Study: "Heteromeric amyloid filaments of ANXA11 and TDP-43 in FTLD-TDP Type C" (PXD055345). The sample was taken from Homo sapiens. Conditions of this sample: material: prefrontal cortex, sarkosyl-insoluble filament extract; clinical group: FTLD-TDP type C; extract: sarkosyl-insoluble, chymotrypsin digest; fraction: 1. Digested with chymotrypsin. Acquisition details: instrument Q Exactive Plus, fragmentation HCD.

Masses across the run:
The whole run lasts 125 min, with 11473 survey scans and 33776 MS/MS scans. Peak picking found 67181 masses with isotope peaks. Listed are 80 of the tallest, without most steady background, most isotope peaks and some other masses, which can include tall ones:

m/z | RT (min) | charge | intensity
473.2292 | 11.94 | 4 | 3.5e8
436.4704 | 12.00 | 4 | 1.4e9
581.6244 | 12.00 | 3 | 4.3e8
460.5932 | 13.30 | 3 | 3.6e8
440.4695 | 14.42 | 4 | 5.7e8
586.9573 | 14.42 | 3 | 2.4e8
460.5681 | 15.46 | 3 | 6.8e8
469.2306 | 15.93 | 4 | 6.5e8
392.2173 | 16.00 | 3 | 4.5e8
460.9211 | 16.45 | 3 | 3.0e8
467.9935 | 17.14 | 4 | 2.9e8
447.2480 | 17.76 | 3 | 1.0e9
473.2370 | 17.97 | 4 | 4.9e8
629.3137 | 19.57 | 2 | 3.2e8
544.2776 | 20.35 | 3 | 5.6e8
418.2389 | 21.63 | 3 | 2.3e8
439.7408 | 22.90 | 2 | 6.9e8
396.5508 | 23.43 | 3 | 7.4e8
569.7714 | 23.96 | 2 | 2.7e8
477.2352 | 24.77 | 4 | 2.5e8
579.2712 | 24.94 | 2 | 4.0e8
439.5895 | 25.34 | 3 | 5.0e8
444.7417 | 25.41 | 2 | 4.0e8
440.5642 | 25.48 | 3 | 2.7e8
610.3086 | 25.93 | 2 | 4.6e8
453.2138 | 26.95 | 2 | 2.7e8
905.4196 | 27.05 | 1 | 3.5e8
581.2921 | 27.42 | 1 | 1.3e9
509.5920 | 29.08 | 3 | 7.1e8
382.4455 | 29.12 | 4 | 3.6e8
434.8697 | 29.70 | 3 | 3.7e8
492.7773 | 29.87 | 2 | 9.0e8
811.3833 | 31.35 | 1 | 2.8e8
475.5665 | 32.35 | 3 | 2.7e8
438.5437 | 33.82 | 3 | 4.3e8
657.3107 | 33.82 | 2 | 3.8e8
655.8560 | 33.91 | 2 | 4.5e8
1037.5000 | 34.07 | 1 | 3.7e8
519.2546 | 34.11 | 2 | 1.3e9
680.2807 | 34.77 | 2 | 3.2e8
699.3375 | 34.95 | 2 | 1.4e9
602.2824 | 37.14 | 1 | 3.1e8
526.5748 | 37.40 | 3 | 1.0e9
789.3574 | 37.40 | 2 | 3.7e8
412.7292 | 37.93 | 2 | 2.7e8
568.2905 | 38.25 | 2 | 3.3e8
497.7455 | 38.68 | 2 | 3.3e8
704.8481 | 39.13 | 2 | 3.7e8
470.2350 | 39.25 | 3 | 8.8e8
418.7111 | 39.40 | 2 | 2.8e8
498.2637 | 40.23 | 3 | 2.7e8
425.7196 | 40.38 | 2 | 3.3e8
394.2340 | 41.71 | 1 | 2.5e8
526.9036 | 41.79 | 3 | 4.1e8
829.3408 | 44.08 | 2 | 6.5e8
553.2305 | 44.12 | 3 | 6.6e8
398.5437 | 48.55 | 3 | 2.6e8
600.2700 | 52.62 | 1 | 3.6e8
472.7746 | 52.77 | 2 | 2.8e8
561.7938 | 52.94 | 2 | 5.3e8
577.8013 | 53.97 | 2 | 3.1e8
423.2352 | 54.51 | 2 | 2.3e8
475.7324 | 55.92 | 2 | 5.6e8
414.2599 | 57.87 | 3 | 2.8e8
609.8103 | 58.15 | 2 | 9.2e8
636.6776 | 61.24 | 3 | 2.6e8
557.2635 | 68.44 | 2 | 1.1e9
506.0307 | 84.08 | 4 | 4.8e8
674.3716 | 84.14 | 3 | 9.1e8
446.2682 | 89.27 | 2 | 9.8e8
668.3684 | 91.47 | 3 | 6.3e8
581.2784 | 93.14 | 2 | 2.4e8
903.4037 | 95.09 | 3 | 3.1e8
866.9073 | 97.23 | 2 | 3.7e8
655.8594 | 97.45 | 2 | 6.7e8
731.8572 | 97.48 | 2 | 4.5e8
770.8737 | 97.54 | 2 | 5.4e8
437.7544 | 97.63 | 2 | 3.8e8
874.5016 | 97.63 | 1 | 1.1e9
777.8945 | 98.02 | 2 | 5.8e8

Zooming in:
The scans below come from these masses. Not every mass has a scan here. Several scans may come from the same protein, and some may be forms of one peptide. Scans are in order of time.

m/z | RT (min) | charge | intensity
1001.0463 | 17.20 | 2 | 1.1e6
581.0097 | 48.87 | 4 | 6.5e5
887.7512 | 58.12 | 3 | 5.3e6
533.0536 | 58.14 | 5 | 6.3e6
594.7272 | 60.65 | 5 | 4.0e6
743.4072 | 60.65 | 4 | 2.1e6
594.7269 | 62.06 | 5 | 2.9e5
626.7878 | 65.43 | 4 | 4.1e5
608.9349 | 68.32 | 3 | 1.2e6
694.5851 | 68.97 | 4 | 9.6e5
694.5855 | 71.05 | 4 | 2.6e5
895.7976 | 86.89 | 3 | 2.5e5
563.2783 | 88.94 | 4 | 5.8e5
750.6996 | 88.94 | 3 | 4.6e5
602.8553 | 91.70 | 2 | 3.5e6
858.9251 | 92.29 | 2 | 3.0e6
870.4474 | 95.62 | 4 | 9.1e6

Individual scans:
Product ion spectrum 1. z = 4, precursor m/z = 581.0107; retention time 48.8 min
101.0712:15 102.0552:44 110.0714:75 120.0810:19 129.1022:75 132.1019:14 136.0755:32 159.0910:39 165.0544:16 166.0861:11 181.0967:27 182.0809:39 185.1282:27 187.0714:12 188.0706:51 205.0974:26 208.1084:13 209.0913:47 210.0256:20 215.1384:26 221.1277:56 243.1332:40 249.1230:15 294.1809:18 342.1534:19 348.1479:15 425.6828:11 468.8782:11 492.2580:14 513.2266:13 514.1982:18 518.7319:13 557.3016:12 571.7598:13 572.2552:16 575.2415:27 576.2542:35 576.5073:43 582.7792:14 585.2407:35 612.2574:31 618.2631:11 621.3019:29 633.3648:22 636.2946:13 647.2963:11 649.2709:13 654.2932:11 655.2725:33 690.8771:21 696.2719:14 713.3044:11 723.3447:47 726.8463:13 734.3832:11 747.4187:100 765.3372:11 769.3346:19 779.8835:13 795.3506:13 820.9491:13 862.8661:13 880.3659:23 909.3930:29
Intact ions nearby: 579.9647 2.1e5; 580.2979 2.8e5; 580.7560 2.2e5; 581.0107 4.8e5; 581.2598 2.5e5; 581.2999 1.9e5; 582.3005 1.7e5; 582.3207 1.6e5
Interpreted peaks:
205.10 y1 +W
342.15 y2 +H
514.20 y4 +GD
585.24 y5 +A
713.30 y6 +Q
425.68 y7^2+ +H
518.73 y9^2+ +VS
582.78 y10^2+ +K
647.30 y11^2+ +E
769.33 y13^2+ +DE
513.23 y13^3+
575.24 y15^3+ +GE
618.26 y16^3+ +E
696.27 y6-NH3
348.15 y6-H2O^2+
208.11 b2-H2O
209.09 b2-NH3
636.29 b6-H2O
765.34 b7-H2O
880.37 b8-H2O
795.35 b14-H2O^2+
101.07 a1
576.25 parent-H2O^4+
576.51 parent-NH3^4+
102.06 imm E
110.07 imm H
159.09 imm W
Peptide candidates:
#1 QPLEEGEDEEKVSHQAGDHW isolated at M+1 (99%)
Source protein: Major vault protein (MVP, Q14764)

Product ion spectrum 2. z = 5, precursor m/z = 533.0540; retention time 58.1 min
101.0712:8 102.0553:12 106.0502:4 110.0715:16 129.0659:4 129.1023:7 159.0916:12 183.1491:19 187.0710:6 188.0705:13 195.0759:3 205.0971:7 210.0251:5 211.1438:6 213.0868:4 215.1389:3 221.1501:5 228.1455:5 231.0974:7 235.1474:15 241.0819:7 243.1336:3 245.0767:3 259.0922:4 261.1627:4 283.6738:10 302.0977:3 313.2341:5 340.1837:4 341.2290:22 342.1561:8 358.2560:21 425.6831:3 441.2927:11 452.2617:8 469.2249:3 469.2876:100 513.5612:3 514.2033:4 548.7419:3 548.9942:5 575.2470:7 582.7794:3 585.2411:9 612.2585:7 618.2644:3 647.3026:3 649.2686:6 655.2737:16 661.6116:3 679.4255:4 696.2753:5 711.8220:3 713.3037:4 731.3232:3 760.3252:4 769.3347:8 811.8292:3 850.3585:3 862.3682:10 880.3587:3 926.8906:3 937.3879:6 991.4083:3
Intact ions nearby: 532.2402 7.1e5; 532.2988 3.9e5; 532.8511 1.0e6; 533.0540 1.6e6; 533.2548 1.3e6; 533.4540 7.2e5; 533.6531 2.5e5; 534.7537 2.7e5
Interpreted peaks:
205.10 y1 +W
342.16 y2 +H
514.20 y4 +GD
585.24 y5 +A
713.30 y6 +Q
850.36 y7 +H
425.68 y7^2+
937.39 y8 +S
582.78 y10^2+ +KV
647.30 y11^2+ +E
711.82 y12^2+ +E
769.33 y13^2+ +D
862.37 y15^2+ +GE
575.25 y15^3+
926.89 y16^2+ +E
618.26 y16^3+
991.41 y17^2+ +E
731.32 y19^3+ +PL
228.15 b2 +RA
341.23 b3 +L
469.29 b4 +Q
235.15 b4^2+
283.67 b5^2+ +P
679.43 b6 +L
696.28 y6-NH3
760.33 y13-H2O^2+
452.26 b4-NH3
313.23 a3
441.29 a4
129.07 int(AG)
183.15 int(PL-CO)
187.07 int(EG)
211.14 int(PL)
215.14 int(LE-CO)
231.10 int(EE-CO)
241.08 int(EE-H2O)
243.13 int(LE)
245.08 int(ED)
259.09 int(EE)
302.10 int(GED)
340.18 int(PLE)
101.07 imm Q
102.06 imm E
110.07 imm H
159.09 imm W
Peptide candidates:
#1 RALQPLEEGEDEEKVSHQAGDHW isolated at M+1 (99%)
Source protein: Major vault protein (MVP, Q14764)

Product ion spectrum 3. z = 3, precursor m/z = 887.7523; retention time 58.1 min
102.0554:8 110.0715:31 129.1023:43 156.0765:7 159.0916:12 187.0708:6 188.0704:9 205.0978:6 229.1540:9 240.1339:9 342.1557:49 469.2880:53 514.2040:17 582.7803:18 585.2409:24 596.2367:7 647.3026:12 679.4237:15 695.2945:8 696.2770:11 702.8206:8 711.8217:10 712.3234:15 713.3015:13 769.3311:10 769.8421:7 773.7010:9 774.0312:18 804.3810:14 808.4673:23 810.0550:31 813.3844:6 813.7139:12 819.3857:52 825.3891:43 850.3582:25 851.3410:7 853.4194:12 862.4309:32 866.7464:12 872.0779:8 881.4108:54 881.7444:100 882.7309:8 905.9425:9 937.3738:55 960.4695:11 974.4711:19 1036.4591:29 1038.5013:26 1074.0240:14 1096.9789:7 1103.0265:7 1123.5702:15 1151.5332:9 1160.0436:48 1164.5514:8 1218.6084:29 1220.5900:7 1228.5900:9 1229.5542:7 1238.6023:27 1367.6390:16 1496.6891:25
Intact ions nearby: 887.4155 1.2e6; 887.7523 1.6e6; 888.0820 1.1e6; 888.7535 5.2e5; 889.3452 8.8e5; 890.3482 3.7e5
Interpreted peaks:
205.10 y1 +W
342.16 y2 +H
514.20 y4 +GD
585.24 y5 +A
713.30 y6 +Q
850.36 y7 +H
1036.46 y9 +VS
1164.55 y10 +K
582.78 y10^2+
647.30 y11^2+ +E
711.82 y12^2+ +E
769.33 y13^2+ +D
469.29 b4
679.42 b6 +PL
808.47 b7 +E
1123.57 b10 +EGE
1238.60 b11 +D
1367.64 b12 +E
1496.69 b13 +E
862.43 b15^2+ +KV
905.94 b16^2+ +S
974.47 b17^2+ +H
1038.50 b18^2+ +Q
1074.02 b19^2+ +A
1160.04 b21^2+ +GD
695.29 y6-H2O
696.28 y6-NH3
702.82 y12-H2O^2+
1220.59 b11-H2O
804.38 b14-NH3^2+
853.42 b15-H2O^2+
1151.53 b21-NH3^2+
881.41 parent-H2O^3+
881.74 parent-NH3^3+
187.07 int(EG)
102.06 imm E
110.07 imm H
159.09 imm W
712.32 y12^2+ isotope
Peptide candidates:
#1 RALQPLEEGEDEEKVSHQAGDHW isolated at M+1 (99%)
Source protein: Major vault protein (MVP, Q14764)

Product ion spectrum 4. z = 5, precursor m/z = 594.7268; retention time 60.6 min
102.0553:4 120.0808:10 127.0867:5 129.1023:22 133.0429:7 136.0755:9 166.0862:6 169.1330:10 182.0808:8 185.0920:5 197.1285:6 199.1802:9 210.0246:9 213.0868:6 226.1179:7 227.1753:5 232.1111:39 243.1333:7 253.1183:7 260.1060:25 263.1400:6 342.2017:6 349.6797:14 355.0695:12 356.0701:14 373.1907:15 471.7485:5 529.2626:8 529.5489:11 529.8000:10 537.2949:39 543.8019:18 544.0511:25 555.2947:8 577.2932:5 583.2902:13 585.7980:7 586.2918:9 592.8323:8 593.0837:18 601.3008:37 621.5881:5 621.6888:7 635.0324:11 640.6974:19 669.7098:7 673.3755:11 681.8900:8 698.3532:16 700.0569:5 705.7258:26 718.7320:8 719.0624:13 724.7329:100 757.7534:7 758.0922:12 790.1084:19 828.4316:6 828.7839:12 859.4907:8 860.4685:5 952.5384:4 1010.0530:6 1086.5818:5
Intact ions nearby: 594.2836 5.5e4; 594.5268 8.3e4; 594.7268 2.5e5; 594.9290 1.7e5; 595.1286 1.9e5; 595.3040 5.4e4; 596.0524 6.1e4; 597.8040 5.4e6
Interpreted peaks:
166.09 y1 +F
253.12 y2 +S
681.89 y12^2+
859.49 y15^2+ +NQL
635.03 y17^3+ +GK
673.38 y18^3+ +D
705.73 y19^3+ +P
724.73 y20^3+ +G
757.75 y21^3+ +V
790.11 y22^3+ +P
260.11 b2 +C[+57.0215]V
373.19 b3 +I
601.30 b5 +LD
698.35 b6 +P
583.29 b5-H2O
133.04 a1
232.11 a2
169.13 int(PV-CO)
185.09 int(DP-CO)
197.13 int(PV)
199.18 int(IL-CO)
213.09 int(DP)
227.18 int(IL)
342.20 int(ILD)
102.06 imm E
120.08 imm F
758.09 y21^3+ isotope
Peptide candidates:
#1 C[+57.0215]VILDPVGPDGKNQLGQKRVVKGEKSF isolated at M+1 (85%)
#2 anything else (15%)
Source protein: Major vault protein (MVP, Q14764)

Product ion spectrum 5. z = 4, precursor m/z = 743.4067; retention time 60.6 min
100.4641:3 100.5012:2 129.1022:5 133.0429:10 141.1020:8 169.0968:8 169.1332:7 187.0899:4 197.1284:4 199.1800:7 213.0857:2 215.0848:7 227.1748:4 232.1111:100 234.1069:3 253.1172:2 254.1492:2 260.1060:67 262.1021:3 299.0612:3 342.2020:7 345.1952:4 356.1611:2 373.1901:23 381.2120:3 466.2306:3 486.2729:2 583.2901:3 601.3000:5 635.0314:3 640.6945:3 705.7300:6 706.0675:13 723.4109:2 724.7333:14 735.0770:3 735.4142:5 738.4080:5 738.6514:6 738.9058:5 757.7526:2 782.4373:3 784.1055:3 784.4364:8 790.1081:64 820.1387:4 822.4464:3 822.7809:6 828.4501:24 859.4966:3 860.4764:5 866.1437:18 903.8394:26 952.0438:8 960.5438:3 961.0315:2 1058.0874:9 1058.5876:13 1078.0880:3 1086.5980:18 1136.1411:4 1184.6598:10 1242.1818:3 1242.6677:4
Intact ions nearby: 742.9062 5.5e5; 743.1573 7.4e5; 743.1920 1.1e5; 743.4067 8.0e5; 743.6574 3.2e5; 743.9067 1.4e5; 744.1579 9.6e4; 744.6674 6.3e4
Interpreted peaks:
253.12 y2 +SF
381.21 y3 +K
859.50 y15^2+
952.04 y17^2+ +GK
635.03 y17^3+
1058.09 y19^2+ +PD
705.73 y19^3+
1086.60 y20^2+ +G
724.73 y20^3+
1136.14 y21^2+ +V
757.75 y21^3+
1184.66 y22^2+ +P
790.11 y22^3+
1242.18 y23^2+ +D
828.45 y23^3+
866.14 y24^3+ +L
903.84 y25^3+ +I
260.11 b2 +C[+57.0215]V
373.19 b3 +I
486.27 b4 +L
601.30 b5 +D
1078.09 y20-NH3^2+
583.29 b5-H2O
133.04 a1
232.11 a2
345.20 a3
738.41 parent-H2O^4+
738.65 parent-NH3^4+
169.13 int(PV-CO)
197.13 int(PV)
199.18 int(IL-CO)
213.09 int(DP)
227.17 int(IL)
254.15 int(PVG)
342.20 int(ILD)
466.23 int(PVGPD)
706.07 y19^3+ isotope
738.91 parent-NH3^4+ isotope
1058.59 y19^2+ isotope
Peptide candidates:
#1 C[+57.0215]VILDPVGPDGKNQLGQKRVVKGEKSF isolated at M+2 (90%)
Source protein: Major vault protein (MVP, Q14764)

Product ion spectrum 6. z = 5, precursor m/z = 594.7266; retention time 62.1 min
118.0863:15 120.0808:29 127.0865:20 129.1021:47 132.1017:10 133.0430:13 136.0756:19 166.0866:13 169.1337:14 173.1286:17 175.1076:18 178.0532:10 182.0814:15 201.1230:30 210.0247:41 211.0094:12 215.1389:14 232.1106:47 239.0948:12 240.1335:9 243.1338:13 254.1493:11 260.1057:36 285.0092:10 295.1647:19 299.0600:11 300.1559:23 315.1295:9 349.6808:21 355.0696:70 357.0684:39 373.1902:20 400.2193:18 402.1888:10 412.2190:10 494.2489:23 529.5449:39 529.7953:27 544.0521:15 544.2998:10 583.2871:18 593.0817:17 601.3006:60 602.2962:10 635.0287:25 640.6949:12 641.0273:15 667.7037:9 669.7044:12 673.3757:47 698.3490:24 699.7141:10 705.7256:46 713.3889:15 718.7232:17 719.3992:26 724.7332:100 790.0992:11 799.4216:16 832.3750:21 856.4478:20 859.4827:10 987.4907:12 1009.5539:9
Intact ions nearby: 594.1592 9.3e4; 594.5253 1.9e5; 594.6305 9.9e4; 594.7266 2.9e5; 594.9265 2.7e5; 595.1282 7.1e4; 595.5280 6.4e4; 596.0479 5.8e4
Interpreted peaks:
166.09 y1 +F
859.48 y15^2+
635.03 y17^3+ +GK
1009.55 y18^2+ +D
673.38 y18^3+
705.73 y19^3+ +P
724.73 y20^3+ +G
790.10 y22^3+ +PV
260.11 b2 +C[+57.0215]V
373.19 b3 +I
601.30 b5 +LD
698.35 b6 +P
583.29 b5-H2O
133.04 a1
232.11 a2
254.15 int(PVG)
120.08 imm F
Peptide candidates:
#1 C[+57.0215]VILDPVGPDGKNQLGQKRVVKGEKSF isolated at M+1 (90%)
Source protein: Major vault protein (MVP, Q14764)

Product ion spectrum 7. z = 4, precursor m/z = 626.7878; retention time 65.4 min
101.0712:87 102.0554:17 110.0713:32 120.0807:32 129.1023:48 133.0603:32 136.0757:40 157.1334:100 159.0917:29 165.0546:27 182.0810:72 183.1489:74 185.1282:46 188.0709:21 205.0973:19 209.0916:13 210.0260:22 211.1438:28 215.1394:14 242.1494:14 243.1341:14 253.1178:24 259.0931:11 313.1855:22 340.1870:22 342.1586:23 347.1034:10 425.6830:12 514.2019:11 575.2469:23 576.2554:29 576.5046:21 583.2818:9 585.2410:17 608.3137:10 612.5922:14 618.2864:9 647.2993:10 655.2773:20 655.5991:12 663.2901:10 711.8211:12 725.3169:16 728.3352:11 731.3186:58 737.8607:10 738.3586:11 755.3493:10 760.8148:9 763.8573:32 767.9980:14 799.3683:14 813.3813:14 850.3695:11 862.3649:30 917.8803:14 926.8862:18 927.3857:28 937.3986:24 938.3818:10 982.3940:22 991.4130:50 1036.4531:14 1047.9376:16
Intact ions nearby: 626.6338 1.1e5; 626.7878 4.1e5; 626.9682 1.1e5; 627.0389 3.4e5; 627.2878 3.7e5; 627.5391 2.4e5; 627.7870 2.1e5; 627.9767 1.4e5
Interpreted peaks:
205.10 y1 +W
342.16 y2 +H
514.20 y4 +GD
585.24 y5 +A
425.68 y7^2+ +HQ
937.40 y8 +S
1036.45 y9 +V
647.30 y11^2+ +EK
711.82 y12^2+ +E
862.36 y15^2+ +GED
575.25 y15^3+
926.89 y16^2+ +E
991.41 y17^2+ +E
1047.94 y18^2+ +L
731.32 y19^3+ +P
185.13 b2 +AL
313.19 b3 +Q
760.81 y13-NH3^2+
917.88 y16-H2O^2+
982.39 y17-H2O^2+
157.13 a2
183.15 int(PL-CO)
211.14 int(PL)
215.14 int(LE-CO)
242.15 int(LQ)
243.13 int(LE)
259.09 int(EE)
340.19 int(PLE)
101.07 imm Q
102.06 imm E
110.07 imm H
159.09 imm W
927.39 y16^2+ isotope
Peptide candidates:
#1 ALQPLEEGEDEEKVSHQAGDHW (99%)
Source protein: Major vault protein (MVP, Q14764)

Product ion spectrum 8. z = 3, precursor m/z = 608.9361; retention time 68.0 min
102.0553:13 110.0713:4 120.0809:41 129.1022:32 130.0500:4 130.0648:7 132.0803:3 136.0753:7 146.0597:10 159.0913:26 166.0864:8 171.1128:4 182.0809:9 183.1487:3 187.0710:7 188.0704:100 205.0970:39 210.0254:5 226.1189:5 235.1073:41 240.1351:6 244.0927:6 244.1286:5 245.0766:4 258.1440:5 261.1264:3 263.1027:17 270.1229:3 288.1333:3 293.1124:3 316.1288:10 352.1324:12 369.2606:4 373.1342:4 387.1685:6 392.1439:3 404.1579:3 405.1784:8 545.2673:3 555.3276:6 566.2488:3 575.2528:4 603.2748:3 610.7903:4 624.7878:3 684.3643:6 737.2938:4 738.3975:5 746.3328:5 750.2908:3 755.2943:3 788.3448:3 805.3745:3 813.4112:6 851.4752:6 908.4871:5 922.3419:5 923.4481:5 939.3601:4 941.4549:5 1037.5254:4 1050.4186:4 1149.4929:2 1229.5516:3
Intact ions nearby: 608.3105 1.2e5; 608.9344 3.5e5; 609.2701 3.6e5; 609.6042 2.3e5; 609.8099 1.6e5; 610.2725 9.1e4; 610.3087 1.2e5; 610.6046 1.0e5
Interpreted peaks:
205.10 y1 +W
263.10 b2 +DF
392.14 b3 +E
750.29 b6 +DKD
404.16 b7^2+ +G
922.34 b8 +D
1050.42 b9 +K
1149.49 b10 +V
575.25 b10^2+
624.79 b11^2+ +V
746.33 b14^2+ +AGD
316.13 y2-H2O
566.25 b10-H2O^2+
235.11 a2
244.09 int(AGD)
373.13 int(AGDE)
102.06 imm E
120.08 imm F
159.09 imm W
Peptide candidates:
#1 DFEDKDGDKVVAGDEW (99%)
Source protein: Major vault protein (MVP, Q14764)

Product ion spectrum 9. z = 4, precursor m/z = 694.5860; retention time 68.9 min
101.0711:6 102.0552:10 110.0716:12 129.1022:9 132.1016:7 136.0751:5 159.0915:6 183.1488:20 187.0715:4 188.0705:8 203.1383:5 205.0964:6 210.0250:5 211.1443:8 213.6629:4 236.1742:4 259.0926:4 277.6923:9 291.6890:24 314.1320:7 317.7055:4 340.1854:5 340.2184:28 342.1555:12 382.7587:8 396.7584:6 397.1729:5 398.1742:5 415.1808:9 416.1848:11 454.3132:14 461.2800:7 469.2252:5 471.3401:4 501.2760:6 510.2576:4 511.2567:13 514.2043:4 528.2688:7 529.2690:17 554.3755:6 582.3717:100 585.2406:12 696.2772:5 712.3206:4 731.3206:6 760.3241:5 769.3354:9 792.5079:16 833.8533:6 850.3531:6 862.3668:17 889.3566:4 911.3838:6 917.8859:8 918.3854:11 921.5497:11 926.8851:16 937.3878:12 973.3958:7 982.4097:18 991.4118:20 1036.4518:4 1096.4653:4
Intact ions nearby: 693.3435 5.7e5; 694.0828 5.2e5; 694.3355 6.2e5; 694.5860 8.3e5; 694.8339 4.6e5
Interpreted peaks:
205.10 y1 +W
342.16 y2 +H
514.20 y4 +GD
585.24 y5 +A
850.35 y7 +HQ
937.39 y8 +S
1036.45 y9 +V
769.34 y13^2+
833.85 y14^2+ +E
862.37 y15^2+ +G
926.89 y16^2+ +E
991.41 y17^2+ +E
731.32 y19^3+ +PL
454.31 b4
582.37 b5 +Q
291.69 b5^2+
340.22 b6^2+ +P
792.51 b7 +L
396.76 b7^2+
921.55 b8 +E
461.28 b8^2+
696.28 y6-NH3
760.32 y13-H2O^2+
917.89 y16-H2O^2+
982.41 y17-H2O^2+
554.38 a5
183.15 int(PL-CO)
187.07 int(EG)
211.14 int(PL)
259.09 int(EE)
340.19 int(PLE)
469.23 int(PLEE)
101.07 imm Q
102.06 imm E
110.07 imm H
159.09 imm W
918.39 y16-H2O^2+ isotope
Peptide candidates:
#1 LRALQPLEEGEDEEKVSHQAGDHW isolated at M+2 (99%)
Source protein: Major vault protein (MVP, Q14764)

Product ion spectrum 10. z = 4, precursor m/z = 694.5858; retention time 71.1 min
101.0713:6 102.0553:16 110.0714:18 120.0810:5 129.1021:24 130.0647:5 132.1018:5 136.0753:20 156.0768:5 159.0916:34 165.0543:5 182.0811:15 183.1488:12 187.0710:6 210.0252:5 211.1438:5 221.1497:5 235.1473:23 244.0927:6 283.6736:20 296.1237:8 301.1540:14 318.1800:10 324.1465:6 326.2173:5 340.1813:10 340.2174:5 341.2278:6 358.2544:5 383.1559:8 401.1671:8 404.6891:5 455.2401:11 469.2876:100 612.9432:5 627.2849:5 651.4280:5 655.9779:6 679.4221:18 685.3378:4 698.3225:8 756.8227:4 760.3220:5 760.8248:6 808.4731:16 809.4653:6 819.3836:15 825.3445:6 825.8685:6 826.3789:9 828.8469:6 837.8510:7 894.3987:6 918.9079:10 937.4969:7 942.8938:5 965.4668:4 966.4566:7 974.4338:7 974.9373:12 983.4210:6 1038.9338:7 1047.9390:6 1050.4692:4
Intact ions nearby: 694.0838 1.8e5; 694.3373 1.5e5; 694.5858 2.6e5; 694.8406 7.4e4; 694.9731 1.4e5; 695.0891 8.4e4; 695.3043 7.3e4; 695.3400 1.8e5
Interpreted peaks:
132.10 y1 +L
318.18 y2 +W
455.24 y3 +H
627.28 y5 +GD
698.32 y6 +A
826.38 y7 +Q
1050.47 y9 +SH
825.87 y14^2+
918.91 y16^2+ +GE
612.94 y16^3+
983.42 y17^2+ +E
1047.94 y18^2+ +E
341.23 b3 +RAL
469.29 b4 +Q
235.15 b4^2+
283.67 b5^2+ +P
679.42 b6 +L
340.22 b6^2+
808.47 b7 +E
937.50 b8 +E
819.38 b22^3+
404.69 y7-H2O^2+
974.43 y17-H2O^2+
1038.93 y18-H2O^2+
965.47 b17-H2O^2+
651.43 a6
183.15 int(PL-CO)
187.07 int(EG)
211.14 int(PL)
244.09 int(AGD)
324.15 int(HW)
101.07 imm Q
102.06 imm E
110.07 imm H
159.09 imm W
974.94 y17-H2O^2+ isotope
Peptide candidates:
#1 RALQPLEEGEDEEKVSHQAGDHWL isolated at M+2 (99%)
Source protein: Major vault protein (MVP, Q14764)

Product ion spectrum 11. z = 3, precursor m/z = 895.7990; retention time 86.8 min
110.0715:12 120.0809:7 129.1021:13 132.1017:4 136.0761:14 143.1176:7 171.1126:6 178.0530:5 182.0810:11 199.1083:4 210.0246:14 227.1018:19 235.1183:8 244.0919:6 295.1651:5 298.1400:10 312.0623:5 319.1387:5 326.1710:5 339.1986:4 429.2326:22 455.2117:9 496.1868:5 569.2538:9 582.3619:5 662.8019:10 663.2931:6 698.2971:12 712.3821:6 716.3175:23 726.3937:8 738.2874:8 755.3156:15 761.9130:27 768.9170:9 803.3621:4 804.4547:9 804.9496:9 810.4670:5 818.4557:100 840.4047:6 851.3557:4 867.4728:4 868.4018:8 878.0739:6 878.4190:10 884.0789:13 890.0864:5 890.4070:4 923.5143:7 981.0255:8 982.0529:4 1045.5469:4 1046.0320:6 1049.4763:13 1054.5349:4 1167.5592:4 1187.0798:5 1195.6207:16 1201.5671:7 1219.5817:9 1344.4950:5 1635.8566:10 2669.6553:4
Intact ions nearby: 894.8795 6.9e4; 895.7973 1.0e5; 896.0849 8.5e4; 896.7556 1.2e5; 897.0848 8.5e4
Interpreted peaks:
182.08 y1 +Y
295.17 y2 +I
1049.48 y9
582.36 b6
810.47 b8 +EV
726.39 b13^2+
761.91 b14^2+ +A
818.46 b15^2+ +I
923.51 b17^2+ +PL
981.03 b18^2+ +D
1045.55 b19^2+ +E
1195.62 b22^2+ +NEG
1187.08 b22-NH3^2+
326.17 int(PLD)
455.21 int(PLDE)
569.25 int(PLDEN)
698.30 int(PLDENE)
136.08 imm Y
Peptide candidates:
#1 VPSAKVEVVEERQAIPLDENEGIY isolated at M+1 (90%)
Source protein: Major vault protein (MVP, Q14764)

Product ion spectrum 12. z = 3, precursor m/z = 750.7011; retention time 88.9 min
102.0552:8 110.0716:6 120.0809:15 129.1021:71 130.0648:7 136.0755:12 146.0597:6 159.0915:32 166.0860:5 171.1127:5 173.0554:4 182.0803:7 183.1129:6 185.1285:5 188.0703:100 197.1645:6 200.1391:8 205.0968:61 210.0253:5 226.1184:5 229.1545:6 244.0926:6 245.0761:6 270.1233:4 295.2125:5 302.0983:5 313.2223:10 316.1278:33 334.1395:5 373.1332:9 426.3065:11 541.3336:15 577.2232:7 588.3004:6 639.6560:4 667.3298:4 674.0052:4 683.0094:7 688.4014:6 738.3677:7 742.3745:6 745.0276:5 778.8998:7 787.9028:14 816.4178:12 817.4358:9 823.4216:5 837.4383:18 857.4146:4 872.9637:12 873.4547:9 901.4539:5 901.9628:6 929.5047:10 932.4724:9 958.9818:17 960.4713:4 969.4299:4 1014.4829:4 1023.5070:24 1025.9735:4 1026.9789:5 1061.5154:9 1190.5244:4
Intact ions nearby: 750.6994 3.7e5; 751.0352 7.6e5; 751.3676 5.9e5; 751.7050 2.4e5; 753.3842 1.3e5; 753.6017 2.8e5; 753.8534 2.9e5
Against scan 8, the neutral mass is about 425.30 Da heavier. The peaks in common include scan 8's y1. Moved by the same mass, divided by the ion's charge: that scan's b2 to 688.40 (b6 here), b3 to 817.44 (b7 here), b10^2+ to 787.90 (b14^2+ here), b11^2+ to 837.44 (b15^2+ here), b14^2+ to 958.98 (b18^2+ here).
Interpreted peaks:
205.10 y1 +W
334.14 y2 +E
577.22 y5 +AGD
1190.52 y11
969.43 y17^2+
1025.97 y18^2+ +L
200.14 b2 +KA
313.22 b3 +L
426.31 b4 +L
541.33 b5 +D
688.40 b6 +F
817.44 b7 +E
932.47 b8 +D
588.30 b10^2+ +KD
738.37 b13^2+ +GDK
787.90 b14^2+ +V
837.44 b15^2+ +V
872.96 b16^2+ +A
958.98 b18^2+ +GD
1023.51 b19^2+ +E
316.13 y2-H2O
183.11 b2-NH3
295.21 b3-H2O
778.90 b14-H2O^2+
745.03 parent-NH3^3+
171.11 int(VA)
173.06 int(DG)
185.13 int(AL)
244.09 int(AGD)
245.08 int(ED)
302.10 int(GDE)
373.13 int(AGDE)
102.06 imm E
120.08 imm F
159.09 imm W
Peptide candidates:
#1 KALLDFEDKDGDKVVAGDEW (99%)
Source protein: Major vault protein (MVP, Q14764)

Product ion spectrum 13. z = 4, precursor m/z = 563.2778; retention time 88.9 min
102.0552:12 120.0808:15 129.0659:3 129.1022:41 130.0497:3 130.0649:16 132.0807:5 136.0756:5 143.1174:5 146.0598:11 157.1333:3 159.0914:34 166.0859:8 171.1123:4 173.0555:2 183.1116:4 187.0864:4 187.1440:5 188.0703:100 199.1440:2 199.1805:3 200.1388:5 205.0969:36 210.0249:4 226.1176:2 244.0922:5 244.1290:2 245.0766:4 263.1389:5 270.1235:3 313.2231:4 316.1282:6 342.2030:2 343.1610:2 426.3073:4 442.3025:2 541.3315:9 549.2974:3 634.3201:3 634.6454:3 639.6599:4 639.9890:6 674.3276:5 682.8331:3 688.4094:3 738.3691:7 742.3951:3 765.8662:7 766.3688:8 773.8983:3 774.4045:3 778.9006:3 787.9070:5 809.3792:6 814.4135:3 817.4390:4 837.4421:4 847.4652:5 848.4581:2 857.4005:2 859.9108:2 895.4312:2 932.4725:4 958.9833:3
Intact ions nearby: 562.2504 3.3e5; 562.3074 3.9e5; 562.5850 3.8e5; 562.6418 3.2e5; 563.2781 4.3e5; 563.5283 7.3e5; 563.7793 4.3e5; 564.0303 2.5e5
Same neutral mass as scan 12, at another charge and at about the same time. Recurring here: scan 12's b6, b7, b8, b13^2+, b14^2+, b15^2+, b18^2+ and y1.
Interpreted peaks:
205.10 y1 +W
200.14 b2 +KA
313.22 b3 +L
426.31 b4 +L
541.33 b5 +D
688.41 b6 +F
817.44 b7 +E
932.47 b8 +D
674.33 b12^2+
738.37 b13^2+ +K
787.91 b14^2+ +V
837.44 b15^2+ +V
958.98 b18^2+ +AGD
639.66 b18^3+
187.09 y1-H2O
316.13 y2-H2O
183.11 b2-NH3
778.90 b14-H2O^2+
244.09 int(AGD)
342.20 int(LLD)
343.16 int(VAGD)
102.06 imm E
120.08 imm F
159.09 imm W
639.99 b18^3+ isotope
Peptide candidates:
#1 KALLDFEDKDGDKVVAGDEW (99%)
Source protein: Major vault protein (MVP, Q14764)

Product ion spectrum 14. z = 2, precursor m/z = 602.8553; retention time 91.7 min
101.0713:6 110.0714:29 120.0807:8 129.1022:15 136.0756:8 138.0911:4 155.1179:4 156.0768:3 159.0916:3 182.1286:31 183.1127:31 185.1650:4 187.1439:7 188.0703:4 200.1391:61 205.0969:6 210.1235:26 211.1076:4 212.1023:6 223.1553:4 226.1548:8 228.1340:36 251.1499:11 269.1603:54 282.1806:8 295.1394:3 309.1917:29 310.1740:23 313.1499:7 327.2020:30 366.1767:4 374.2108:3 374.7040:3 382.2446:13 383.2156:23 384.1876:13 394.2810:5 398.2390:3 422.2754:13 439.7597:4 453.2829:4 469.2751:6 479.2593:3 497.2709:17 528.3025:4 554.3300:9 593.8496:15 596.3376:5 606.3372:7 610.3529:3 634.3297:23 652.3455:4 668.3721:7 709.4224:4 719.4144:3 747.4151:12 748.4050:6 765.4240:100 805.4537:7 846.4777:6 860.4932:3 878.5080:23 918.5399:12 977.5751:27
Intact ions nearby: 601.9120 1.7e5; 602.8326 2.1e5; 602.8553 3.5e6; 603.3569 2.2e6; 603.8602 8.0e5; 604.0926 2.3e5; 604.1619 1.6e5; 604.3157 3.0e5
Interpreted peaks:
269.16 y2 +HL
382.24 y3 +L
453.28 y4 +A
554.33 y5 +T
668.37 y6 +N
765.42 y7 +P
383.22 y7^2+
878.51 y8 +L
439.76 y8^2+
977.58 y9 +V
228.13 b2 +QV
327.20 b3 +V
251.15 y2-H2O
747.42 y7-H2O
748.41 y7-NH3
374.21 y7-H2O^2+
374.70 y7-NH3^2+
860.49 y8-H2O
210.12 b2-H2O
211.11 b2-NH3
309.19 b3-H2O
310.17 b3-NH3
422.28 b4-H2O
805.45 b8-H2O
918.54 b9-H2O
528.30 b10-H2O^2+
101.07 a1
200.14 a2
593.85 parent-H2O^2+
212.10 int(PN)
295.14 int(PNT-H2O)
313.15 int(PNT)
384.19 int(PNTA)
497.27 int(PNTAL)
634.33 int(PNTALH)
110.07 imm H
Peptide candidates:
#1 QVVLPNTALHL (99%)
Source protein: Major vault protein (MVP, Q14764)

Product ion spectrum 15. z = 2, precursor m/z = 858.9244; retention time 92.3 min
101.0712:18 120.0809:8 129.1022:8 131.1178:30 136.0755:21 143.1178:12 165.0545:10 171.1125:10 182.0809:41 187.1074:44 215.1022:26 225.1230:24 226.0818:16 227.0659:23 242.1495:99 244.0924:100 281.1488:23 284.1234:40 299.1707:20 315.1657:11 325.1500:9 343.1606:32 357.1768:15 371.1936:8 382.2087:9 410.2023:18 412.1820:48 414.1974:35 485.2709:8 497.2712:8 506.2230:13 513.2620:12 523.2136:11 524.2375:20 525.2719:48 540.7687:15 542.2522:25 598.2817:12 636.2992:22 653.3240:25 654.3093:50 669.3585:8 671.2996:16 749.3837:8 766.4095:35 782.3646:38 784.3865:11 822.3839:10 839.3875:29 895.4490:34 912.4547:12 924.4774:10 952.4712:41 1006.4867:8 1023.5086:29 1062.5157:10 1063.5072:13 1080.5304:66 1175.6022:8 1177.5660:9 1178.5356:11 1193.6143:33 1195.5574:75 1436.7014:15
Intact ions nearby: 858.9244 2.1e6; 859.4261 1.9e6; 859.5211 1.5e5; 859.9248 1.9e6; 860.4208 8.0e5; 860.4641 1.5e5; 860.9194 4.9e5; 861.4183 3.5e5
Interpreted peaks:
182.08 y1 +Y
281.15 y2 +V
524.24 y4 +QD
242.15 b2 +LQ
653.32 b6
766.41 b7 +L
895.45 b8 +E
1023.51 b9 +Q
1080.53 b10 +G
1193.61 b11 +I
1436.70 b13 +QD
506.22 y4-H2O
225.12 b2-NH3
636.30 b6-NH3
749.38 b7-NH3
1006.49 b9-NH3
1062.52 b10-H2O
1063.51 b10-NH3
1175.60 b11-H2O
284.12 int(PGE)
299.17 int(QGI)
343.16 int(QDV)
357.18 int(IQD)
371.19 int(EQL)
412.18 int(QPGE)
414.20 int(GIQD)
654.31 int(PGEQLE)
101.07 imm Q
136.08 imm Y
Peptide candidates:
#1 LQPGEQLEQGIQDVY (99%)
Source protein: Major vault protein (MVP, Q14764)

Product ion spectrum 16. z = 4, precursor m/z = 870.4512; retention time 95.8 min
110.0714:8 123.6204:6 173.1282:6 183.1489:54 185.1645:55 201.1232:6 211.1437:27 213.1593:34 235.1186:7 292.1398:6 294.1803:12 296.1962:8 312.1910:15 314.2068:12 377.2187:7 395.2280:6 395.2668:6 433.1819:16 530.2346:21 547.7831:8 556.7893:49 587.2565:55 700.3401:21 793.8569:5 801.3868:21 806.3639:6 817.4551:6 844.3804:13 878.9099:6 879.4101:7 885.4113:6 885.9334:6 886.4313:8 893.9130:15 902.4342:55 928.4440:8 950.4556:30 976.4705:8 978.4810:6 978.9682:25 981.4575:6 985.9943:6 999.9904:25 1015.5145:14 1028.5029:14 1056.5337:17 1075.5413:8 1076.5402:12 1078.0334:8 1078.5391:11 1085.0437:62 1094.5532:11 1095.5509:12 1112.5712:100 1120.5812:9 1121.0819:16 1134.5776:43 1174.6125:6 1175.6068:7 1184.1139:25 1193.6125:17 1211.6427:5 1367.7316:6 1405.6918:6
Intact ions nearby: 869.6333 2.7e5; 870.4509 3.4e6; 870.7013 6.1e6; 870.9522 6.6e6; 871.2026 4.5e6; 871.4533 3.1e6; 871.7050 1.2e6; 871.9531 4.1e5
Interpreted peaks:
433.18 y3 +HNY
530.23 y4 +P
587.26 y5 +G
700.34 y6 +L
801.39 y7 +T
902.43 y8 +T
1015.51 y9 +I
1112.57 y10 +P
556.79 y10^2+
1211.64 y11 +V
1367.73 y13 +GV
213.16 b2 +LV
314.21 b3 +T
1094.55 b10
1193.61 b11 +V
1405.69 b13 +PD
885.93 b16^2+ +VHE
950.46 b17^2+ +E
999.99 b18^2+ +V
1056.53 b19^2+ +L
1085.04 b20^2+ +G
1134.58 b21^2+ +V
1184.11 b22^2+ +V
885.41 y8-NH3
1095.55 y10-NH3
296.20 b3-H2O
395.27 b4-H2O
1076.54 b10-H2O
1175.61 b11-H2O
185.16 a2
173.13 int(VT-CO)
183.15 int(PI-CO)
201.12 int(VT)
211.14 int(PI)
235.12 int(PH)
292.14 int(GPH)
294.18 int(PIT-H2O)
312.19 int(PIT)
110.07 imm H
886.43 b16^2+ isotope
Peptide candidates:
#1 LVTVQDTEAHVPDVHEEVLGVVPITTLGPHNY (99%)
Source protein: Major vault protein (MVP, Q14764)

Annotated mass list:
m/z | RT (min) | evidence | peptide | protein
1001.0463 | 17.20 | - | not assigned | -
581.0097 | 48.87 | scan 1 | QPLEEGEDEEKVSHQAGDHW isolated at M+1 | MVP
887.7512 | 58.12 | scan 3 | RALQPLEEGEDEEKVSHQAGDHW isolated at M+1 | MVP
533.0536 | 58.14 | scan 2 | RALQPLEEGEDEEKVSHQAGDHW isolated at M+1 | MVP
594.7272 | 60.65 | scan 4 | C[+57.0215]VILDPVGPDGKNQLGQKRVVKGEKSF isolated at M+1 | MVP
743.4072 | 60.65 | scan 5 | C[+57.0215]VILDPVGPDGKNQLGQKRVVKGEKSF isolated at M+2 | MVP
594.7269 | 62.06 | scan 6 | C[+57.0215]VILDPVGPDGKNQLGQKRVVKGEKSF isolated at M+1 | MVP
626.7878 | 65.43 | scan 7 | ALQPLEEGEDEEKVSHQAGDHW | MVP
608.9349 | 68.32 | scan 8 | DFEDKDGDKVVAGDEW | MVP
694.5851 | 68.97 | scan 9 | LRALQPLEEGEDEEKVSHQAGDHW isolated at M+2 | MVP
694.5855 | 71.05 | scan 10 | RALQPLEEGEDEEKVSHQAGDHWL isolated at M+2 | MVP
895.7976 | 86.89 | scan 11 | VPSAKVEVVEERQAIPLDENEGIY isolated at M+1 | MVP
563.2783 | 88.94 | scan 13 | KALLDFEDKDGDKVVAGDEW | MVP
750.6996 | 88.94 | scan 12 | KALLDFEDKDGDKVVAGDEW | MVP
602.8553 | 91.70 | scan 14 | QVVLPNTALHL | MVP
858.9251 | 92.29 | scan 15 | LQPGEQLEQGIQDVY | MVP
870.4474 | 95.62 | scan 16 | LVTVQDTEAHVPDVHEEVLGVVPITTLGPHNY | MVP

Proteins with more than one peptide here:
- Scans 1, 2, 3, 4, 5, 6, 7, 8, 9, 10, 11, 12, 13, 14, 15 and 16: 12 peptides of Major vault protein (MVP, Q14764). These scans cover residues 113-143, 250-308, 310-324, 334-358 and 366-389 of its 893 residues.